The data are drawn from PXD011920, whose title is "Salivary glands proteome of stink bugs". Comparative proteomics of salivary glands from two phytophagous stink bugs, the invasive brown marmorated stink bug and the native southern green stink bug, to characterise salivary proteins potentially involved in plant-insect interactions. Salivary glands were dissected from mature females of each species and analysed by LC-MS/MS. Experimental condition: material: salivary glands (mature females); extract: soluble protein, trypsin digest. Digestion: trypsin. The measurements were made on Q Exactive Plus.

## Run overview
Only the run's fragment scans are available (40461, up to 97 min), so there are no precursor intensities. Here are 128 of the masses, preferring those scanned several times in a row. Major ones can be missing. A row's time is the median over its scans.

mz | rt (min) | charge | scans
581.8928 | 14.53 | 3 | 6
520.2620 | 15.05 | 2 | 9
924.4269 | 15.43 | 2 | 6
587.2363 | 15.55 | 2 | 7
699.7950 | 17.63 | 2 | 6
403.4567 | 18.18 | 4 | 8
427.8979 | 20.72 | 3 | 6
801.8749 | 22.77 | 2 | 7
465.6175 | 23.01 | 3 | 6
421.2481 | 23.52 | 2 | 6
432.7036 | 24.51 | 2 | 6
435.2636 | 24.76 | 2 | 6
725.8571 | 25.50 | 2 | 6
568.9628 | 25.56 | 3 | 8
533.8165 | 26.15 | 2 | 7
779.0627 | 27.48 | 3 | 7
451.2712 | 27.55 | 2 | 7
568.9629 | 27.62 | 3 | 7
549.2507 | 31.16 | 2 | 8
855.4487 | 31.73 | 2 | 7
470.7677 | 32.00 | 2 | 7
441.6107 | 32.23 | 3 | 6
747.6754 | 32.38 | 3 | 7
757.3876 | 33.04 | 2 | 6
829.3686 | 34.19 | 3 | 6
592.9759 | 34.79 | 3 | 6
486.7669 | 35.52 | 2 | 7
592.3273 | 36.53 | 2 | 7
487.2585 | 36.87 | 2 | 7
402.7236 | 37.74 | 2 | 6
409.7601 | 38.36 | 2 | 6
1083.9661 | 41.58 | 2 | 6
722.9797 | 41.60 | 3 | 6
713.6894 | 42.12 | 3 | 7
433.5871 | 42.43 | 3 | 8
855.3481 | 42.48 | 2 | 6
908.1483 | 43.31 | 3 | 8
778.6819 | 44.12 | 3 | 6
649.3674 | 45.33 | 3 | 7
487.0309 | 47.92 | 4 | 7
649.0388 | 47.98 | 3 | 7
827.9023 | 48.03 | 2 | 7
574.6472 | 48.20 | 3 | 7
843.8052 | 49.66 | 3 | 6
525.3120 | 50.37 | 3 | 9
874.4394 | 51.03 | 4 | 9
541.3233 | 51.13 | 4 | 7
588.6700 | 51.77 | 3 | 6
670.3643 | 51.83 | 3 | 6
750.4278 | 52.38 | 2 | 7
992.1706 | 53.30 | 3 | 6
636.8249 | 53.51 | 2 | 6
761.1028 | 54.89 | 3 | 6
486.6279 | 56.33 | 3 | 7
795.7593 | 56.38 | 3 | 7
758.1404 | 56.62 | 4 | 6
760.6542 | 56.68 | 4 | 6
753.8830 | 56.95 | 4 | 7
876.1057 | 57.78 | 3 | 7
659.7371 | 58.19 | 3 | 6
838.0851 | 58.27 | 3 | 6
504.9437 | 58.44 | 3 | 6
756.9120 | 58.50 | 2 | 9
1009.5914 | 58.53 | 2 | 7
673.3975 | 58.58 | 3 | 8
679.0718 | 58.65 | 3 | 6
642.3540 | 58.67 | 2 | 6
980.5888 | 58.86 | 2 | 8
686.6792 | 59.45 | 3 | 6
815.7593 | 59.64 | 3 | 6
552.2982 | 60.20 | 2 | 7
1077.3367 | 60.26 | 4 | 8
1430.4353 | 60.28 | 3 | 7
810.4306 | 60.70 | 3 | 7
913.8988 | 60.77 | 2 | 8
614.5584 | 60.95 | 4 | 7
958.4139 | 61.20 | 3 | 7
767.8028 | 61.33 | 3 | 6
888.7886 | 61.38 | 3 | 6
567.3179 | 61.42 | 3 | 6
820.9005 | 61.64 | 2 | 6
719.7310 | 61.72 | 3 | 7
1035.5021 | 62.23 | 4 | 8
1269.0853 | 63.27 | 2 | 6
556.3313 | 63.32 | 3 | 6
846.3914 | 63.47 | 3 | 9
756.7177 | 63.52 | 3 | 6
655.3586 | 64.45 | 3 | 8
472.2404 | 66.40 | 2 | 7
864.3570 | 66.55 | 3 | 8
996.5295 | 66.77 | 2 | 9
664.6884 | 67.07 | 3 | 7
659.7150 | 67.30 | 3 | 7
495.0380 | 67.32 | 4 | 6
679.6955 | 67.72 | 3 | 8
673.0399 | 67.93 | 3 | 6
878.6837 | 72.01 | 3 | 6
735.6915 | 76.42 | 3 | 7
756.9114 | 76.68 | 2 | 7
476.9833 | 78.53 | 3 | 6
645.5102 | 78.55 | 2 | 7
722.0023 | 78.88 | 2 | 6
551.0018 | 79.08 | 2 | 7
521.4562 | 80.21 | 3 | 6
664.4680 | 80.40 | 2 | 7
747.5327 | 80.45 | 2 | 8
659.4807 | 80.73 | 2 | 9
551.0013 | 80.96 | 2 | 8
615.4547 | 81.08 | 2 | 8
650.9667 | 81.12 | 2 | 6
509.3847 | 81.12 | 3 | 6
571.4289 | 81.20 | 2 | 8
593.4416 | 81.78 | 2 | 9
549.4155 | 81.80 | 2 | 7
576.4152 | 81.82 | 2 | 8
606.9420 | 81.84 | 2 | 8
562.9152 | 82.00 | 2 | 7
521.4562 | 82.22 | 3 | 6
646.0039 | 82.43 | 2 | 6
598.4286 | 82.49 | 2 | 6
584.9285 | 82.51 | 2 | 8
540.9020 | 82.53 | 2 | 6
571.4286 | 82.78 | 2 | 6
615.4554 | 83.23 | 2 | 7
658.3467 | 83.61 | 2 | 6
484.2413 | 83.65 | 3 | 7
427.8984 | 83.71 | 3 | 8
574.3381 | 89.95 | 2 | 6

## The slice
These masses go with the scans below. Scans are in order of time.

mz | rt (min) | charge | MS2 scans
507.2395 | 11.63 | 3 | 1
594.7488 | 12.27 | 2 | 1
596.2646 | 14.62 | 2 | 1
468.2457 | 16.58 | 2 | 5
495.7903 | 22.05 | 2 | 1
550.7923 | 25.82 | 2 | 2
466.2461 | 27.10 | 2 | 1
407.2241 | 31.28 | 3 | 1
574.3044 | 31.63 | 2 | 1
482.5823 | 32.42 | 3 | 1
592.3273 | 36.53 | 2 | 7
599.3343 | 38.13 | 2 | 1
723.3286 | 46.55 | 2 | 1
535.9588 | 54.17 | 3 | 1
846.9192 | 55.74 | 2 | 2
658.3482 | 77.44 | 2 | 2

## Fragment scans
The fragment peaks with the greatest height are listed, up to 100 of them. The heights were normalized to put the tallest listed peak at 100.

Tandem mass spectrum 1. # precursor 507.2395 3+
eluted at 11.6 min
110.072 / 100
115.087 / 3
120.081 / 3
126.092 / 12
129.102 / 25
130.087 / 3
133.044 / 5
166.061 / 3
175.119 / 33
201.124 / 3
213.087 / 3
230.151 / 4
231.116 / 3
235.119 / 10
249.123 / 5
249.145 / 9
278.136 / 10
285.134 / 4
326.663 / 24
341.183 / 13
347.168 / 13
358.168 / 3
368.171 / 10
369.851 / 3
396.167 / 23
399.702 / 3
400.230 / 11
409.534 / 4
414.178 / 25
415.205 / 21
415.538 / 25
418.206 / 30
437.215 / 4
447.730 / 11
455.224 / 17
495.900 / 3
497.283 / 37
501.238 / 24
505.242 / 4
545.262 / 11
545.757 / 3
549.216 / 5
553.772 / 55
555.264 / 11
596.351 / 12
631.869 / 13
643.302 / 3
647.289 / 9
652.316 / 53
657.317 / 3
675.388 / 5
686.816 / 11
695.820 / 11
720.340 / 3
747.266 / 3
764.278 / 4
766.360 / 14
Matched peaks: {"110.072": "imm(H)", "553.772": "y10(2+)", "652.316": "y6", "175.119": "y1", "418.206": "y4", "414.178": "b3", "415.538": "y11(3+) 13C", "501.238": "p-H2O(3+)", "326.663": "y6(2+)", "396.167": "b3-H2O", "415.205": "y11(3+)", "455.224": "internal-PDKN", "766.360": "y7", "347.168": "y3", "341.183": "internal-PDK", "555.264": "y5", "447.730": "y8(2+)", "545.262": "y10-NH3(2+)", "235.119": "internal-HP", "278.136": "y5(2+)", "249.123": "a2", "285.134": "internal-FH", "505.242": "y9(2+)", "120.081": "imm(F)", "213.087": "internal-PD"}
Peptide: EFHPDKNPHAGDR (99%)

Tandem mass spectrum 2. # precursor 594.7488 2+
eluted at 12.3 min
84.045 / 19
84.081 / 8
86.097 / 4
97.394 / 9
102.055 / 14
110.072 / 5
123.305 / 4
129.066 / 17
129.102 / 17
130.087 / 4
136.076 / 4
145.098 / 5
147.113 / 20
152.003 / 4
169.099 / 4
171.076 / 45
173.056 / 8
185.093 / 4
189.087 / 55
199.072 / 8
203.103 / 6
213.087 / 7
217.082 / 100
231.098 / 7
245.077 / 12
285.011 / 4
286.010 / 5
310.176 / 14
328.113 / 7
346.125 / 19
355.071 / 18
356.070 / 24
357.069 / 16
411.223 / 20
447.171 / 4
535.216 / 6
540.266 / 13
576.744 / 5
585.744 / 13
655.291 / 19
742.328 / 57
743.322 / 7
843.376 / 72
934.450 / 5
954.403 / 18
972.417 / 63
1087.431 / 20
Matched peaks: {"217.082": "b2", "843.376": "y7", "972.417": "y8", "742.328": "y6", "189.087": "a2", "1087.431": "y9", "411.223": "y3", "147.113": "y1", "346.125": "b3", "655.291": "y5", "84.045": "imm(E-H2O)", "954.403": "y8-H2O", "129.102": "y1-H2O", "102.055": "imm(E)", "310.176": "y2", "585.744": "p-H2O(2+)", "540.266": "y4", "245.077": "internal-DE", "199.072": "b2-H2O", "84.081": "imm(K-NH3)", "231.098": "internal-ET", "213.087": "internal-ET-H2O", "328.113": "b3-H2O", "535.216": "y9-H2O(2+)", "203.103": "internal-ET-CO", "447.171": "b4", "136.076": "imm(Y)", "130.087": "y1-NH3"}
Peptide: TDETSDETYK (99%)

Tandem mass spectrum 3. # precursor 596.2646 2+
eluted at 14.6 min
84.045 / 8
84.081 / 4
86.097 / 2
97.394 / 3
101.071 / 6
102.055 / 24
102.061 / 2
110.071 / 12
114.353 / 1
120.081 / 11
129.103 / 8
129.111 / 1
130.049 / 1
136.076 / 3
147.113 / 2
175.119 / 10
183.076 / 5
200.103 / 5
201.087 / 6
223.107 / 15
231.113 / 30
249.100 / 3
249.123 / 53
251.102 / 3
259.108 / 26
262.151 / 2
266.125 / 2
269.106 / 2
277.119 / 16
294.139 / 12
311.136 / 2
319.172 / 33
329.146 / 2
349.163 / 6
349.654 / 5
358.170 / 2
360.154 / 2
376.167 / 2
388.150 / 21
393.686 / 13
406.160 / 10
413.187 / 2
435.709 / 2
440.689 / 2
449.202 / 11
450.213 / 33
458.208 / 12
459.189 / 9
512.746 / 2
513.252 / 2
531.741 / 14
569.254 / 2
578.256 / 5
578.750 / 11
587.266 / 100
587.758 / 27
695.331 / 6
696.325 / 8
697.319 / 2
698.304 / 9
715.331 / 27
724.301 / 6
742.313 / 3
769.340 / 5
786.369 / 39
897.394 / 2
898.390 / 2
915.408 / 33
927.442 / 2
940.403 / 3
Matched peaks: {"587.266": "y5", "249.123": "a2", "786.369": "y7", "319.172": "y3", "450.213": "y4", "915.408": "y8", "715.331": "y6", "259.108": "b2-H2O", "102.055": "a1", "388.150": "b3-H2O", "277.119": "b2", "531.741": "y9(2+)", "393.686": "y7(2+)", "110.071": "imm(H)", "458.208": "y8(2+)", "294.139": "y5(2+)", "449.202": "y8-H2O(2+)", "120.081": "imm(F)", "406.160": "b3", "175.119": "y1", "698.304": "y6-NH3", "459.189": "b4-H2O", "84.045": "imm(E-H2O)", "201.087": "internal-EA", "724.301": "b6-H2O", "101.071": "imm(Q)", "349.163": "y6-H2O(2+)", "769.340": "y7-NH3", "349.654": "y6-NH3(2+)", "183.076": "internal-EA-H2O", "200.103": "internal-AQ", "742.313": "b6", "262.151": "y2", "898.390": "y8-NH3", "311.136": "internal-EAQ-H2O", "897.394": "y8-H2O", "266.125": "internal-QH", "329.146": "internal-EAQ", "269.106": "internal-HM", "358.170": "y6(2+)", "697.319": "y6-H2O"}
Peptide: EFEAQHMGSR (99%)

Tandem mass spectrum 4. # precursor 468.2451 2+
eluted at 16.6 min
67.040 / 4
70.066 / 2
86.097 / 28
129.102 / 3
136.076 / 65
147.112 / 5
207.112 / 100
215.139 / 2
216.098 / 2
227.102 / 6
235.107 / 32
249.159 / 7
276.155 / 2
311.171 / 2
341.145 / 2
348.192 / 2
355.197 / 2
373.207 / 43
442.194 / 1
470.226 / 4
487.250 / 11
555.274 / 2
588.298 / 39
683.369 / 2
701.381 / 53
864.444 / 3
Matched peaks: {"207.112": "a2", "136.076": "imm(Y)", "701.381": "y6", "373.207": "y3", "588.298": "y5", "235.107": "b2", "86.097": "imm(L/I)", "487.250": "y4", "227.102": "internal-PE", "147.112": "y1", "470.226": "y4-NH3", "864.444": "y7", "129.102": "y1-H2O", "683.369": "y6-H2O", "216.098": "internal-TN", "276.155": "y2", "215.139": "internal-IT", "70.066": "imm(P)", "348.192": "b3", "355.197": "y3-H2O", "341.145": "internal-NPE", "442.194": "internal-TNPE"}
Peptide: AYITNPEK (99%)

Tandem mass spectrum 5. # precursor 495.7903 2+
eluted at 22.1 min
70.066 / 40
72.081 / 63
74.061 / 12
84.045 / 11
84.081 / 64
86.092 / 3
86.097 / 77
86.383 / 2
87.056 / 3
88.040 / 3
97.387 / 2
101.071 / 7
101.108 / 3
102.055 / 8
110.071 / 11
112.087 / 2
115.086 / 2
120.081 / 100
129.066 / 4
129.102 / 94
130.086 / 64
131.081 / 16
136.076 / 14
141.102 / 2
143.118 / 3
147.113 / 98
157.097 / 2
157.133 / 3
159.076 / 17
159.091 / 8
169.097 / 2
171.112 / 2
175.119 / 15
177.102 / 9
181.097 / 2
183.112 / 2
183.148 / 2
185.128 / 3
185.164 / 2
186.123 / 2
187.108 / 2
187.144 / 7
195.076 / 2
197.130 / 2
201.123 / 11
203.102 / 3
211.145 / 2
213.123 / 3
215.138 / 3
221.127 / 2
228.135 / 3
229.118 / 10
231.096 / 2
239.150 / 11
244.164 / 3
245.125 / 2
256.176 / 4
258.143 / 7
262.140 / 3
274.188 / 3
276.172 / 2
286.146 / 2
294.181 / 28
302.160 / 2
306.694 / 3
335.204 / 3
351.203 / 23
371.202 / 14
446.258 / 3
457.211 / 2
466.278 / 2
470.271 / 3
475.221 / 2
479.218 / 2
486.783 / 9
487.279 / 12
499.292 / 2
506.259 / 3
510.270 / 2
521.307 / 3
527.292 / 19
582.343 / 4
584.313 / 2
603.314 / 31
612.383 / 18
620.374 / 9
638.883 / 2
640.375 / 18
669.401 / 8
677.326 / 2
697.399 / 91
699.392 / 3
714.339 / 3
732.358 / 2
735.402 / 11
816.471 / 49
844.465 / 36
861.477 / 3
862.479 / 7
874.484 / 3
Matched peaks: {"120.081": "imm(F)", "147.113": "y1", "129.102": "y1-H2O", "697.399": "b7", "86.097": "imm(L/I)", "130.086": "y1-NH3", "84.081": "imm(K-NH3)", "72.081": "imm(V)", "816.471": "a8", "844.465": "b8", "294.181": "y2", "351.203": "y3", "527.292": "b5", "612.383": "a6", "640.375": "b6", "371.202": "b3", "487.279": "p-NH3(2+)", "239.150": "b2-NH3", "735.402": "y7", "486.783": "p-H2O(2+)", "620.374": "y6", "669.401": "a7", "256.176": "b2", "521.307": "y5", "88.040": "imm(D)", "143.118": "internal-GL-CO", "874.484": "y8-NH3", "101.108": "imm(K)", "470.271": "b4", "228.135": "internal-GLG", "446.258": "y8(2+)", "510.270": "b5-NH3", "112.087": "imm(R-NH3)", "276.172": "y2-H2O", "157.097": "internal-VG", "171.112": "internal-GL"}
Peptide: VRDVGLGFK (99%)
Probable co-eluting peptide: SAVEPPFDK/2 at m/z 495.25, with b2 159.076, b3 258.143, y2 262.140, y4 506.259, y5 603.314, y6 732.358

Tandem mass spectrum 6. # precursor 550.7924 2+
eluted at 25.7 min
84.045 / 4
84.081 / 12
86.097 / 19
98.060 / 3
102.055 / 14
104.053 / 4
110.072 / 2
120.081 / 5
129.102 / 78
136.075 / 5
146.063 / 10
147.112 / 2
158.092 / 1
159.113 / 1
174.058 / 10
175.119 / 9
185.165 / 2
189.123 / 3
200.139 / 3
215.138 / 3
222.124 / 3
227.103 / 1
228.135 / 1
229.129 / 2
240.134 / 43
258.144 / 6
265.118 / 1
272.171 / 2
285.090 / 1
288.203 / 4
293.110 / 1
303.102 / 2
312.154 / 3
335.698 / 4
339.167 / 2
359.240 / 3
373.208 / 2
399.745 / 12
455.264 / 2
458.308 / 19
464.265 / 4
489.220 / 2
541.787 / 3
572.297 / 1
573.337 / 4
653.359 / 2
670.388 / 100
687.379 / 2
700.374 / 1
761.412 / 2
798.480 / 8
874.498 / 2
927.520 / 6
Matched peaks: {"670.388": "y6", "240.134": "internal-EK-H2O", "458.308": "y4", "86.097": "imm(L/I)", "102.055": "imm(E)", "399.745": "y7(2+)", "84.081": "imm(K-NH3)", "146.063": "a1", "174.058": "b1", "175.119": "y1", "798.480": "y7", "927.520": "y8", "258.144": "internal-EK", "104.053": "imm(M)", "335.698": "y6(2+)", "84.045": "imm(E-H2O)", "573.337": "y5", "464.265": "y8(2+)", "541.787": "p-H2O(2+)", "312.154": "internal-PDV", "359.240": "y3", "653.359": "y6-NH3", "455.264": "y8-H2O(2+)", "303.102": "b2", "229.129": "y2-NH3", "285.090": "b2-H2O", "158.092": "y1-NH3"}
Peptide: (+42.01)-MEKPDVLAR (99%)

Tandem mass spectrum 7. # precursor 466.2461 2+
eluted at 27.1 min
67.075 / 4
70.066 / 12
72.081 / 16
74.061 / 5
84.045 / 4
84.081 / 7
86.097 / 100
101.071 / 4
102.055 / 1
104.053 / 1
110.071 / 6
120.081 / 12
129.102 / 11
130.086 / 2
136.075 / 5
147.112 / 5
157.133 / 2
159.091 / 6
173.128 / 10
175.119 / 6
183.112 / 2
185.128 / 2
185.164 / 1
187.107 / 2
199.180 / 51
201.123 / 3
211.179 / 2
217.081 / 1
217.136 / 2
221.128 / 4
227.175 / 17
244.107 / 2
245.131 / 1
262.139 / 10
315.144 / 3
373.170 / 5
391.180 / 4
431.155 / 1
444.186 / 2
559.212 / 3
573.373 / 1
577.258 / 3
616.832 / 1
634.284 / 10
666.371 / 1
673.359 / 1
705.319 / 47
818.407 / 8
Matched peaks: {"86.097": "imm(L/I)", "199.180": "a2", "705.319": "y6", "227.175": "b2", "129.102": "y1-H2O", "262.139": "y2", "634.284": "y5", "818.407": "y7", "84.081": "imm(K-NH3)", "159.091": "imm(W)", "147.112": "y1", "373.170": "y3-H2O", "391.180": "y3", "84.045": "imm(E-H2O)", "577.258": "y4", "315.144": "internal-AGW", "130.086": "y1-NH3", "185.128": "internal-LA", "444.186": "internal-AGWE", "244.107": "internal-GW", "157.133": "internal-LA-CO", "102.055": "imm(E)", "431.155": "internal-WED"}
Peptide: LLAGWEDK (99%)

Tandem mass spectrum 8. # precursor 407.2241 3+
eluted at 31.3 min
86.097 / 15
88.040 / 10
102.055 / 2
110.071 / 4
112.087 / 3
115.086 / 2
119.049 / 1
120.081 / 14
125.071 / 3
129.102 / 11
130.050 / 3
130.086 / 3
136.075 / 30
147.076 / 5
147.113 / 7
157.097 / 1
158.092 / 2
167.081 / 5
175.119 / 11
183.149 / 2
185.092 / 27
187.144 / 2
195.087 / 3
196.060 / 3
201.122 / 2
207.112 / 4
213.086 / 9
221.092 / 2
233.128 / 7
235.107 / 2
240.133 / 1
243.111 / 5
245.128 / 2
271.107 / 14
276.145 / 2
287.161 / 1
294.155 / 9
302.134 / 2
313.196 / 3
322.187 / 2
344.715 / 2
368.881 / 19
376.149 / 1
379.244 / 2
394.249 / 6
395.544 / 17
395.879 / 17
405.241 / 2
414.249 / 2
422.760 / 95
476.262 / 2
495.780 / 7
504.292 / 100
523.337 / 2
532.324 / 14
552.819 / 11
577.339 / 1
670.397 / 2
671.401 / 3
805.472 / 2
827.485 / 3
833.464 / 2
Matched peaks: {"504.292": "y8(2+)", "422.760": "y7(2+)", "136.075": "imm(Y)", "185.092": "a2", "368.881": "y9(3+)", "86.097": "imm(L/I)", "532.324": "y4", "120.081": "imm(F)", "552.819": "y9(2+)", "175.119": "y1", "129.102": "internal-GV-CO", "88.040": "a1", "213.086": "b2", "495.780": "y8-NH3(2+)", "394.249": "y6(2+)", "671.401": "y5-NH3", "313.196": "internal-GVR", "827.485": "y7-NH3", "112.087": "imm(R-NH3)", "344.715": "y5(2+)", "221.092": "internal-YG", "476.262": "internal-YGVR", "158.092": "y1-NH3", "414.249": "y7-NH3(2+)", "322.187": "y2", "157.097": "internal-GV", "376.149": "b3"}
Peptide: DPYGVRPLFR (99%)

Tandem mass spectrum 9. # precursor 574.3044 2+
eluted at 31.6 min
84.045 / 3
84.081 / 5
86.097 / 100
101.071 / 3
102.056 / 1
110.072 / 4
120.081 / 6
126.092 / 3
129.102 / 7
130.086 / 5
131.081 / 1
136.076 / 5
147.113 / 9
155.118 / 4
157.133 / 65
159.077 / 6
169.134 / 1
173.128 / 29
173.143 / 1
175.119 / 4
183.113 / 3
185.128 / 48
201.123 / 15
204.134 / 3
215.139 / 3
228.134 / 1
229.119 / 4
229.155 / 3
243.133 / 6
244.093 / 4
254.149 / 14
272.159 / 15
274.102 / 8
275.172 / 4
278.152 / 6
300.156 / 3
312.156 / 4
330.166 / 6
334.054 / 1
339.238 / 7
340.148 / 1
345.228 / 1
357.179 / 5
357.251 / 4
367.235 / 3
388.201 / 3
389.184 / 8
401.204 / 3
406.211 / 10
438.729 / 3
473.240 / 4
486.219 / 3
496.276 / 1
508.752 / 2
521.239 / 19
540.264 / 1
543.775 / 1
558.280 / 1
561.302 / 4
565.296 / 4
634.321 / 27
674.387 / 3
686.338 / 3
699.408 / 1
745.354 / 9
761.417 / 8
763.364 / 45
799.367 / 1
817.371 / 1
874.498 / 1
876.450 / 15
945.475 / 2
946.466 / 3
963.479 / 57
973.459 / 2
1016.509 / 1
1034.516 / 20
Matched peaks: {"86.097": "imm(L/I)", "157.133": "a2", "963.479": "y8", "185.128": "b2", "763.364": "y6", "173.128": "internal-SL-CO", "634.321": "y5", "1034.516": "y9", "521.239": "y4", "876.450": "y7", "272.159": "b3", "201.123": "internal-SL", "254.149": "b3-H2O", "406.211": "y3", "147.113": "y1", "745.354": "y6-H2O", "389.184": "y3-NH3", "129.102": "y1-H2O", "330.166": "internal-SLE", "159.077": "internal-AS", "243.133": "internal-LE", "278.152": "y2", "130.086": "y1-NH3", "84.081": "imm(K-NH3)", "357.179": "internal-LDQ", "565.296": "p-H2O(2+)", "229.119": "internal-LD", "244.093": "internal-DQ", "473.240": "y8-H2O(2+)", "312.156": "internal-SLE-H2O", "388.201": "y3-H2O", "101.071": "imm(Q)", "84.045": "imm(E-H2O)", "486.219": "internal-ELDQ", "183.113": "internal-SL-H2O", "215.139": "internal-LE-CO", "367.235": "b4-H2O", "438.729": "y7(2+)", "401.204": "internal-ASLE", "508.752": "y9-H2O(2+)", "945.475": "y8-H2O", "102.056": "imm(E)", "1016.509": "y9-H2O", "496.276": "b5-H2O", "131.081": "internal-AS-CO"}
Peptide: LASLELDQMK (99%)

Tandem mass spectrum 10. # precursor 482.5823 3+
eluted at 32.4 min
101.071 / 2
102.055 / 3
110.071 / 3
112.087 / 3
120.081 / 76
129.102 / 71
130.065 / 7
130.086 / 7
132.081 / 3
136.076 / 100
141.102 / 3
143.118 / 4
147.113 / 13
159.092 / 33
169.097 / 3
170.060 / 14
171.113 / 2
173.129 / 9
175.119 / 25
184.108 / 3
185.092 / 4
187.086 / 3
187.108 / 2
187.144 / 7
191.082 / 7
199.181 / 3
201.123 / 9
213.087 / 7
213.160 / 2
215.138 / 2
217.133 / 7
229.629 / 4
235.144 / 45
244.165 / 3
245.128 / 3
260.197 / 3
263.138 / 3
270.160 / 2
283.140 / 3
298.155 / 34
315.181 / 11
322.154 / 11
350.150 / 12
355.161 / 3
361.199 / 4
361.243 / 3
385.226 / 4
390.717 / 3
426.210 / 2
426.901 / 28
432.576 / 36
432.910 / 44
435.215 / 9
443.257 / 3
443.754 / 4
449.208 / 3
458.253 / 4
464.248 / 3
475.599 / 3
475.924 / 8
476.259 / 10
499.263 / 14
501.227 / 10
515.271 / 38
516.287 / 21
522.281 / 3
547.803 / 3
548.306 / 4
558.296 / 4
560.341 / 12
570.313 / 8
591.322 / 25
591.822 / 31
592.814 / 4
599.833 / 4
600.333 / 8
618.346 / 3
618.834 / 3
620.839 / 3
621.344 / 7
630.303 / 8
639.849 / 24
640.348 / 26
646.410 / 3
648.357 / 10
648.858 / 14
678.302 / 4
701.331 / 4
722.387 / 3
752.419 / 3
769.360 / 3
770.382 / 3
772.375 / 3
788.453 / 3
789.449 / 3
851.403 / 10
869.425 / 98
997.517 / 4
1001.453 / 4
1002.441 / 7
Matched peaks: {"136.076": "imm(Y)", "869.425": "y8", "235.144": "a2", "515.271": "y4", "159.092": "imm(W)", "175.119": "y1", "499.263": "y9(2+)", "435.215": "y8(2+)", "630.303": "y5", "229.629": "y3(2+)", "458.253": "y3", "361.199": "y2", "997.517": "y9", "701.331": "y6", "263.138": "b2", "112.087": "imm(R-NH3)", "355.161": "internal-PAAD", "245.128": "b2-H2O", "772.375": "y7", "426.210": "y8-H2O(2+)"}
Peptide: VYWKPAADGPWR (99%)

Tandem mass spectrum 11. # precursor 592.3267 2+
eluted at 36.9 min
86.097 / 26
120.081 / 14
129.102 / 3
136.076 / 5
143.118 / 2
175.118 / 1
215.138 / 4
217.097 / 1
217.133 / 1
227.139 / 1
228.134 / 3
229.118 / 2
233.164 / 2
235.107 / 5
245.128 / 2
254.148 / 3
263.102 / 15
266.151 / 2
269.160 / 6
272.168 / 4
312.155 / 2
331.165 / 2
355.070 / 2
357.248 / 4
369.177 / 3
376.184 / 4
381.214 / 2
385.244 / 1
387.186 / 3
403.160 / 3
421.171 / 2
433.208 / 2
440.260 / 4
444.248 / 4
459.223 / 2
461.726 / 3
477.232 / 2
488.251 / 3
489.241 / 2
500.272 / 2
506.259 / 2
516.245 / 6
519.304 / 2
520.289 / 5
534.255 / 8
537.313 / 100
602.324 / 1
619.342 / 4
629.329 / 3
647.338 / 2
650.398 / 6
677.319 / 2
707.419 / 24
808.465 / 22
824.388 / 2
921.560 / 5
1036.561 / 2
Matched peaks: {"537.313": "y5", "86.097": "imm(L/I)", "707.419": "y7", "808.465": "y8", "263.102": "b2", "120.081": "imm(F)", "534.255": "b5", "650.398": "y6", "516.245": "b5-H2O", "269.160": "y5(2+)", "235.107": "a2", "520.289": "y5-NH3", "440.260": "y4", "376.184": "b3", "215.138": "internal-LT", "619.342": "a6", "272.168": "y2", "387.186": "internal-DLTG", "629.329": "b6-H2O", "477.232": "b4", "229.118": "internal-DL", "506.259": "a5", "266.151": "internal-PPA", "647.338": "b6", "459.223": "b4-H2O", "175.118": "y1", "385.244": "internal-LTGI"}
Peptide: FDLTGIPPAPR (85%) or FDLTGLPPAPR (15%)

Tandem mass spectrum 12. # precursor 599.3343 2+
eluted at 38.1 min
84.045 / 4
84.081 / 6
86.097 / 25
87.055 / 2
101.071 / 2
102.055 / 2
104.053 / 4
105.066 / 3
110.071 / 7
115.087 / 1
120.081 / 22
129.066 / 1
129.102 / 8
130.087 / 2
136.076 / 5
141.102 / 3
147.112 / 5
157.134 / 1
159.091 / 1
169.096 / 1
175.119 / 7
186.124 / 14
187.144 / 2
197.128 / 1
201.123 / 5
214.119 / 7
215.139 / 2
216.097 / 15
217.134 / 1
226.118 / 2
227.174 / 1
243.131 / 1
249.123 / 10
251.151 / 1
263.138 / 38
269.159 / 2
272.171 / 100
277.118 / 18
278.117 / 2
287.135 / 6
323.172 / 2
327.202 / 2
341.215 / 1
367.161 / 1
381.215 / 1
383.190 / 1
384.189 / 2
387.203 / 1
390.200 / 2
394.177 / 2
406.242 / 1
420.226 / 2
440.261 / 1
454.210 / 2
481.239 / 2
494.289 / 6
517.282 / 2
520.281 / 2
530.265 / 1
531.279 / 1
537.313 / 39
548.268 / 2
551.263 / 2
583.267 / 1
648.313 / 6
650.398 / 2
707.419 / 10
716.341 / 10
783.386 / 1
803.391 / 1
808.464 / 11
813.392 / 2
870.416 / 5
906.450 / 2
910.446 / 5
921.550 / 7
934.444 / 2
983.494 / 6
Matched peaks: no assignments
Peptide: not identified

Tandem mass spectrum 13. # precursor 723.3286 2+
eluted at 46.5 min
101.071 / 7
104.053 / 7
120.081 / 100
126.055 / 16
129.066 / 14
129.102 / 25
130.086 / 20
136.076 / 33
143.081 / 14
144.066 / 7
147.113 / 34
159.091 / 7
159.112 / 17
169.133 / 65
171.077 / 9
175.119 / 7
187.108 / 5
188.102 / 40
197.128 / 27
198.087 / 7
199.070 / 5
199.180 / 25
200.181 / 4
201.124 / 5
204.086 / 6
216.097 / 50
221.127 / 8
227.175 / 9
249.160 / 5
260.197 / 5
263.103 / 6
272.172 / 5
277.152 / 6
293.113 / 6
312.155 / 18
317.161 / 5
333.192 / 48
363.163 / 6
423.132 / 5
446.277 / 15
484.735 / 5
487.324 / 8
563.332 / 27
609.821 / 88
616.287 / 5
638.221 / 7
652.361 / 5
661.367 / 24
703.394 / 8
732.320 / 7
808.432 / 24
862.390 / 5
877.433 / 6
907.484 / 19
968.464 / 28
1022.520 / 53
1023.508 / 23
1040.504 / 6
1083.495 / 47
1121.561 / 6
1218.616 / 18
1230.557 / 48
Matched peaks: no assignments
Peptide: unknown

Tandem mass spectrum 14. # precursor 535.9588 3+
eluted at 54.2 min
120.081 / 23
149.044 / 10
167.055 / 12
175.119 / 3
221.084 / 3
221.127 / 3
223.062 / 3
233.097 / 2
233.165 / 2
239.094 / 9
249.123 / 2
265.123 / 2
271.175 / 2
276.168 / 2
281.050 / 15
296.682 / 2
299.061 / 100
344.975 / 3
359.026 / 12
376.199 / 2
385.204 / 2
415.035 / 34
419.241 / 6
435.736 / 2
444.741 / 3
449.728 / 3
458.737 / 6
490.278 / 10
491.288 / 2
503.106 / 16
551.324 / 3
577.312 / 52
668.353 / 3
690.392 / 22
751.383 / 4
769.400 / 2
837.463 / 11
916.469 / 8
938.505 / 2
Matched peaks: {"577.312": "y5", "120.081": "imm(F)", "690.392": "y6", "837.463": "y7", "490.278": "y4", "916.469": "b8", "419.241": "y3", "458.737": "b8(2+)", "751.383": "b7-H2O", "175.119": "y1", "668.353": "b6", "449.728": "b8-H2O(2+)", "769.400": "b7", "938.505": "y8", "376.199": "b7-H2O(2+)", "385.204": "b7(2+)", "271.175": "y2-NH3"}
Peptide: KHGTLMTFLSAMLR (99%)

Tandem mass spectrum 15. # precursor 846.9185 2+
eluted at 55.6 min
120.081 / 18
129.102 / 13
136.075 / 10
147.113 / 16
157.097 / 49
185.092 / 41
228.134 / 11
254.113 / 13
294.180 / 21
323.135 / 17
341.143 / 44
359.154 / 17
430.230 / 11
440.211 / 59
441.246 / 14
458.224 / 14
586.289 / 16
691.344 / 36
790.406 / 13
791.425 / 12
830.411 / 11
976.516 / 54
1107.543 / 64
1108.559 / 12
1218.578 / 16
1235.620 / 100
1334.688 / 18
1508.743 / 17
Matched peaks: {"1235.620": "y10", "1107.543": "y9", "440.211": "b5-H2O", "976.516": "y8", "157.097": "a2", "341.143": "b4-H2O", "185.092": "b2", "691.344": "y5", "294.180": "y2", "1334.688": "y11", "120.081": "imm(F)", "1508.743": "y13", "359.154": "b4", "1218.578": "y10-NH3", "147.113": "y1", "586.289": "b6", "441.246": "y3", "458.224": "b5", "129.102": "y1-H2O", "790.406": "y6", "254.113": "b3-H2O", "430.230": "a5", "228.134": "internal-VQ", "136.075": "imm(Y)"}
Peptide: SPSSVQMSVVSYFFK (99%)

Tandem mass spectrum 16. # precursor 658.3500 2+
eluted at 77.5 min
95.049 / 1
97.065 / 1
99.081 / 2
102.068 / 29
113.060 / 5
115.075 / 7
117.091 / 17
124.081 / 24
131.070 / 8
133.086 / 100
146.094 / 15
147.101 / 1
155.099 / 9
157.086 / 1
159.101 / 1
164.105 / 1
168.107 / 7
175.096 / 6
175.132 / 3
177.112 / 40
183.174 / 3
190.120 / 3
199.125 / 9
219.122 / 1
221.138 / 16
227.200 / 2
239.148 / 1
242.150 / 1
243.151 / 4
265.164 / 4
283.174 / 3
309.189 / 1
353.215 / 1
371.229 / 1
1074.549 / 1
Matched peaks: no assignments
Peptide: no reliable match

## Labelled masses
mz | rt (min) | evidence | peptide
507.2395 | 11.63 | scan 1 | EFHPDKNPHAGDR
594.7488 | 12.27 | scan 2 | TDETSDETYK
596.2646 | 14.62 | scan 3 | EFEAQHMGSR
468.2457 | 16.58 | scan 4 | AYITNPEK
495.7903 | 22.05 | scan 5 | VRDVGLGFK
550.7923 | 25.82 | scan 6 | (+42.01)-MEKPDVLAR
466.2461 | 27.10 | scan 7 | LLAGWEDK
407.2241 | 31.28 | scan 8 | DPYGVRPLFR
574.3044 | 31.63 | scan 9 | LASLELDQMK
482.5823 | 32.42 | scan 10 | VYWKPAADGPWR
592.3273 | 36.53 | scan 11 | FDLTGIPPAPR
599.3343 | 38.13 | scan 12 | unknown
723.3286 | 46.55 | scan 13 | unknown
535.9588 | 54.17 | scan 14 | KHGTLMTFLSAMLR
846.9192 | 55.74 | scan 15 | SPSSVQMSVVSYFFK
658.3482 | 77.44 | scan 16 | unknown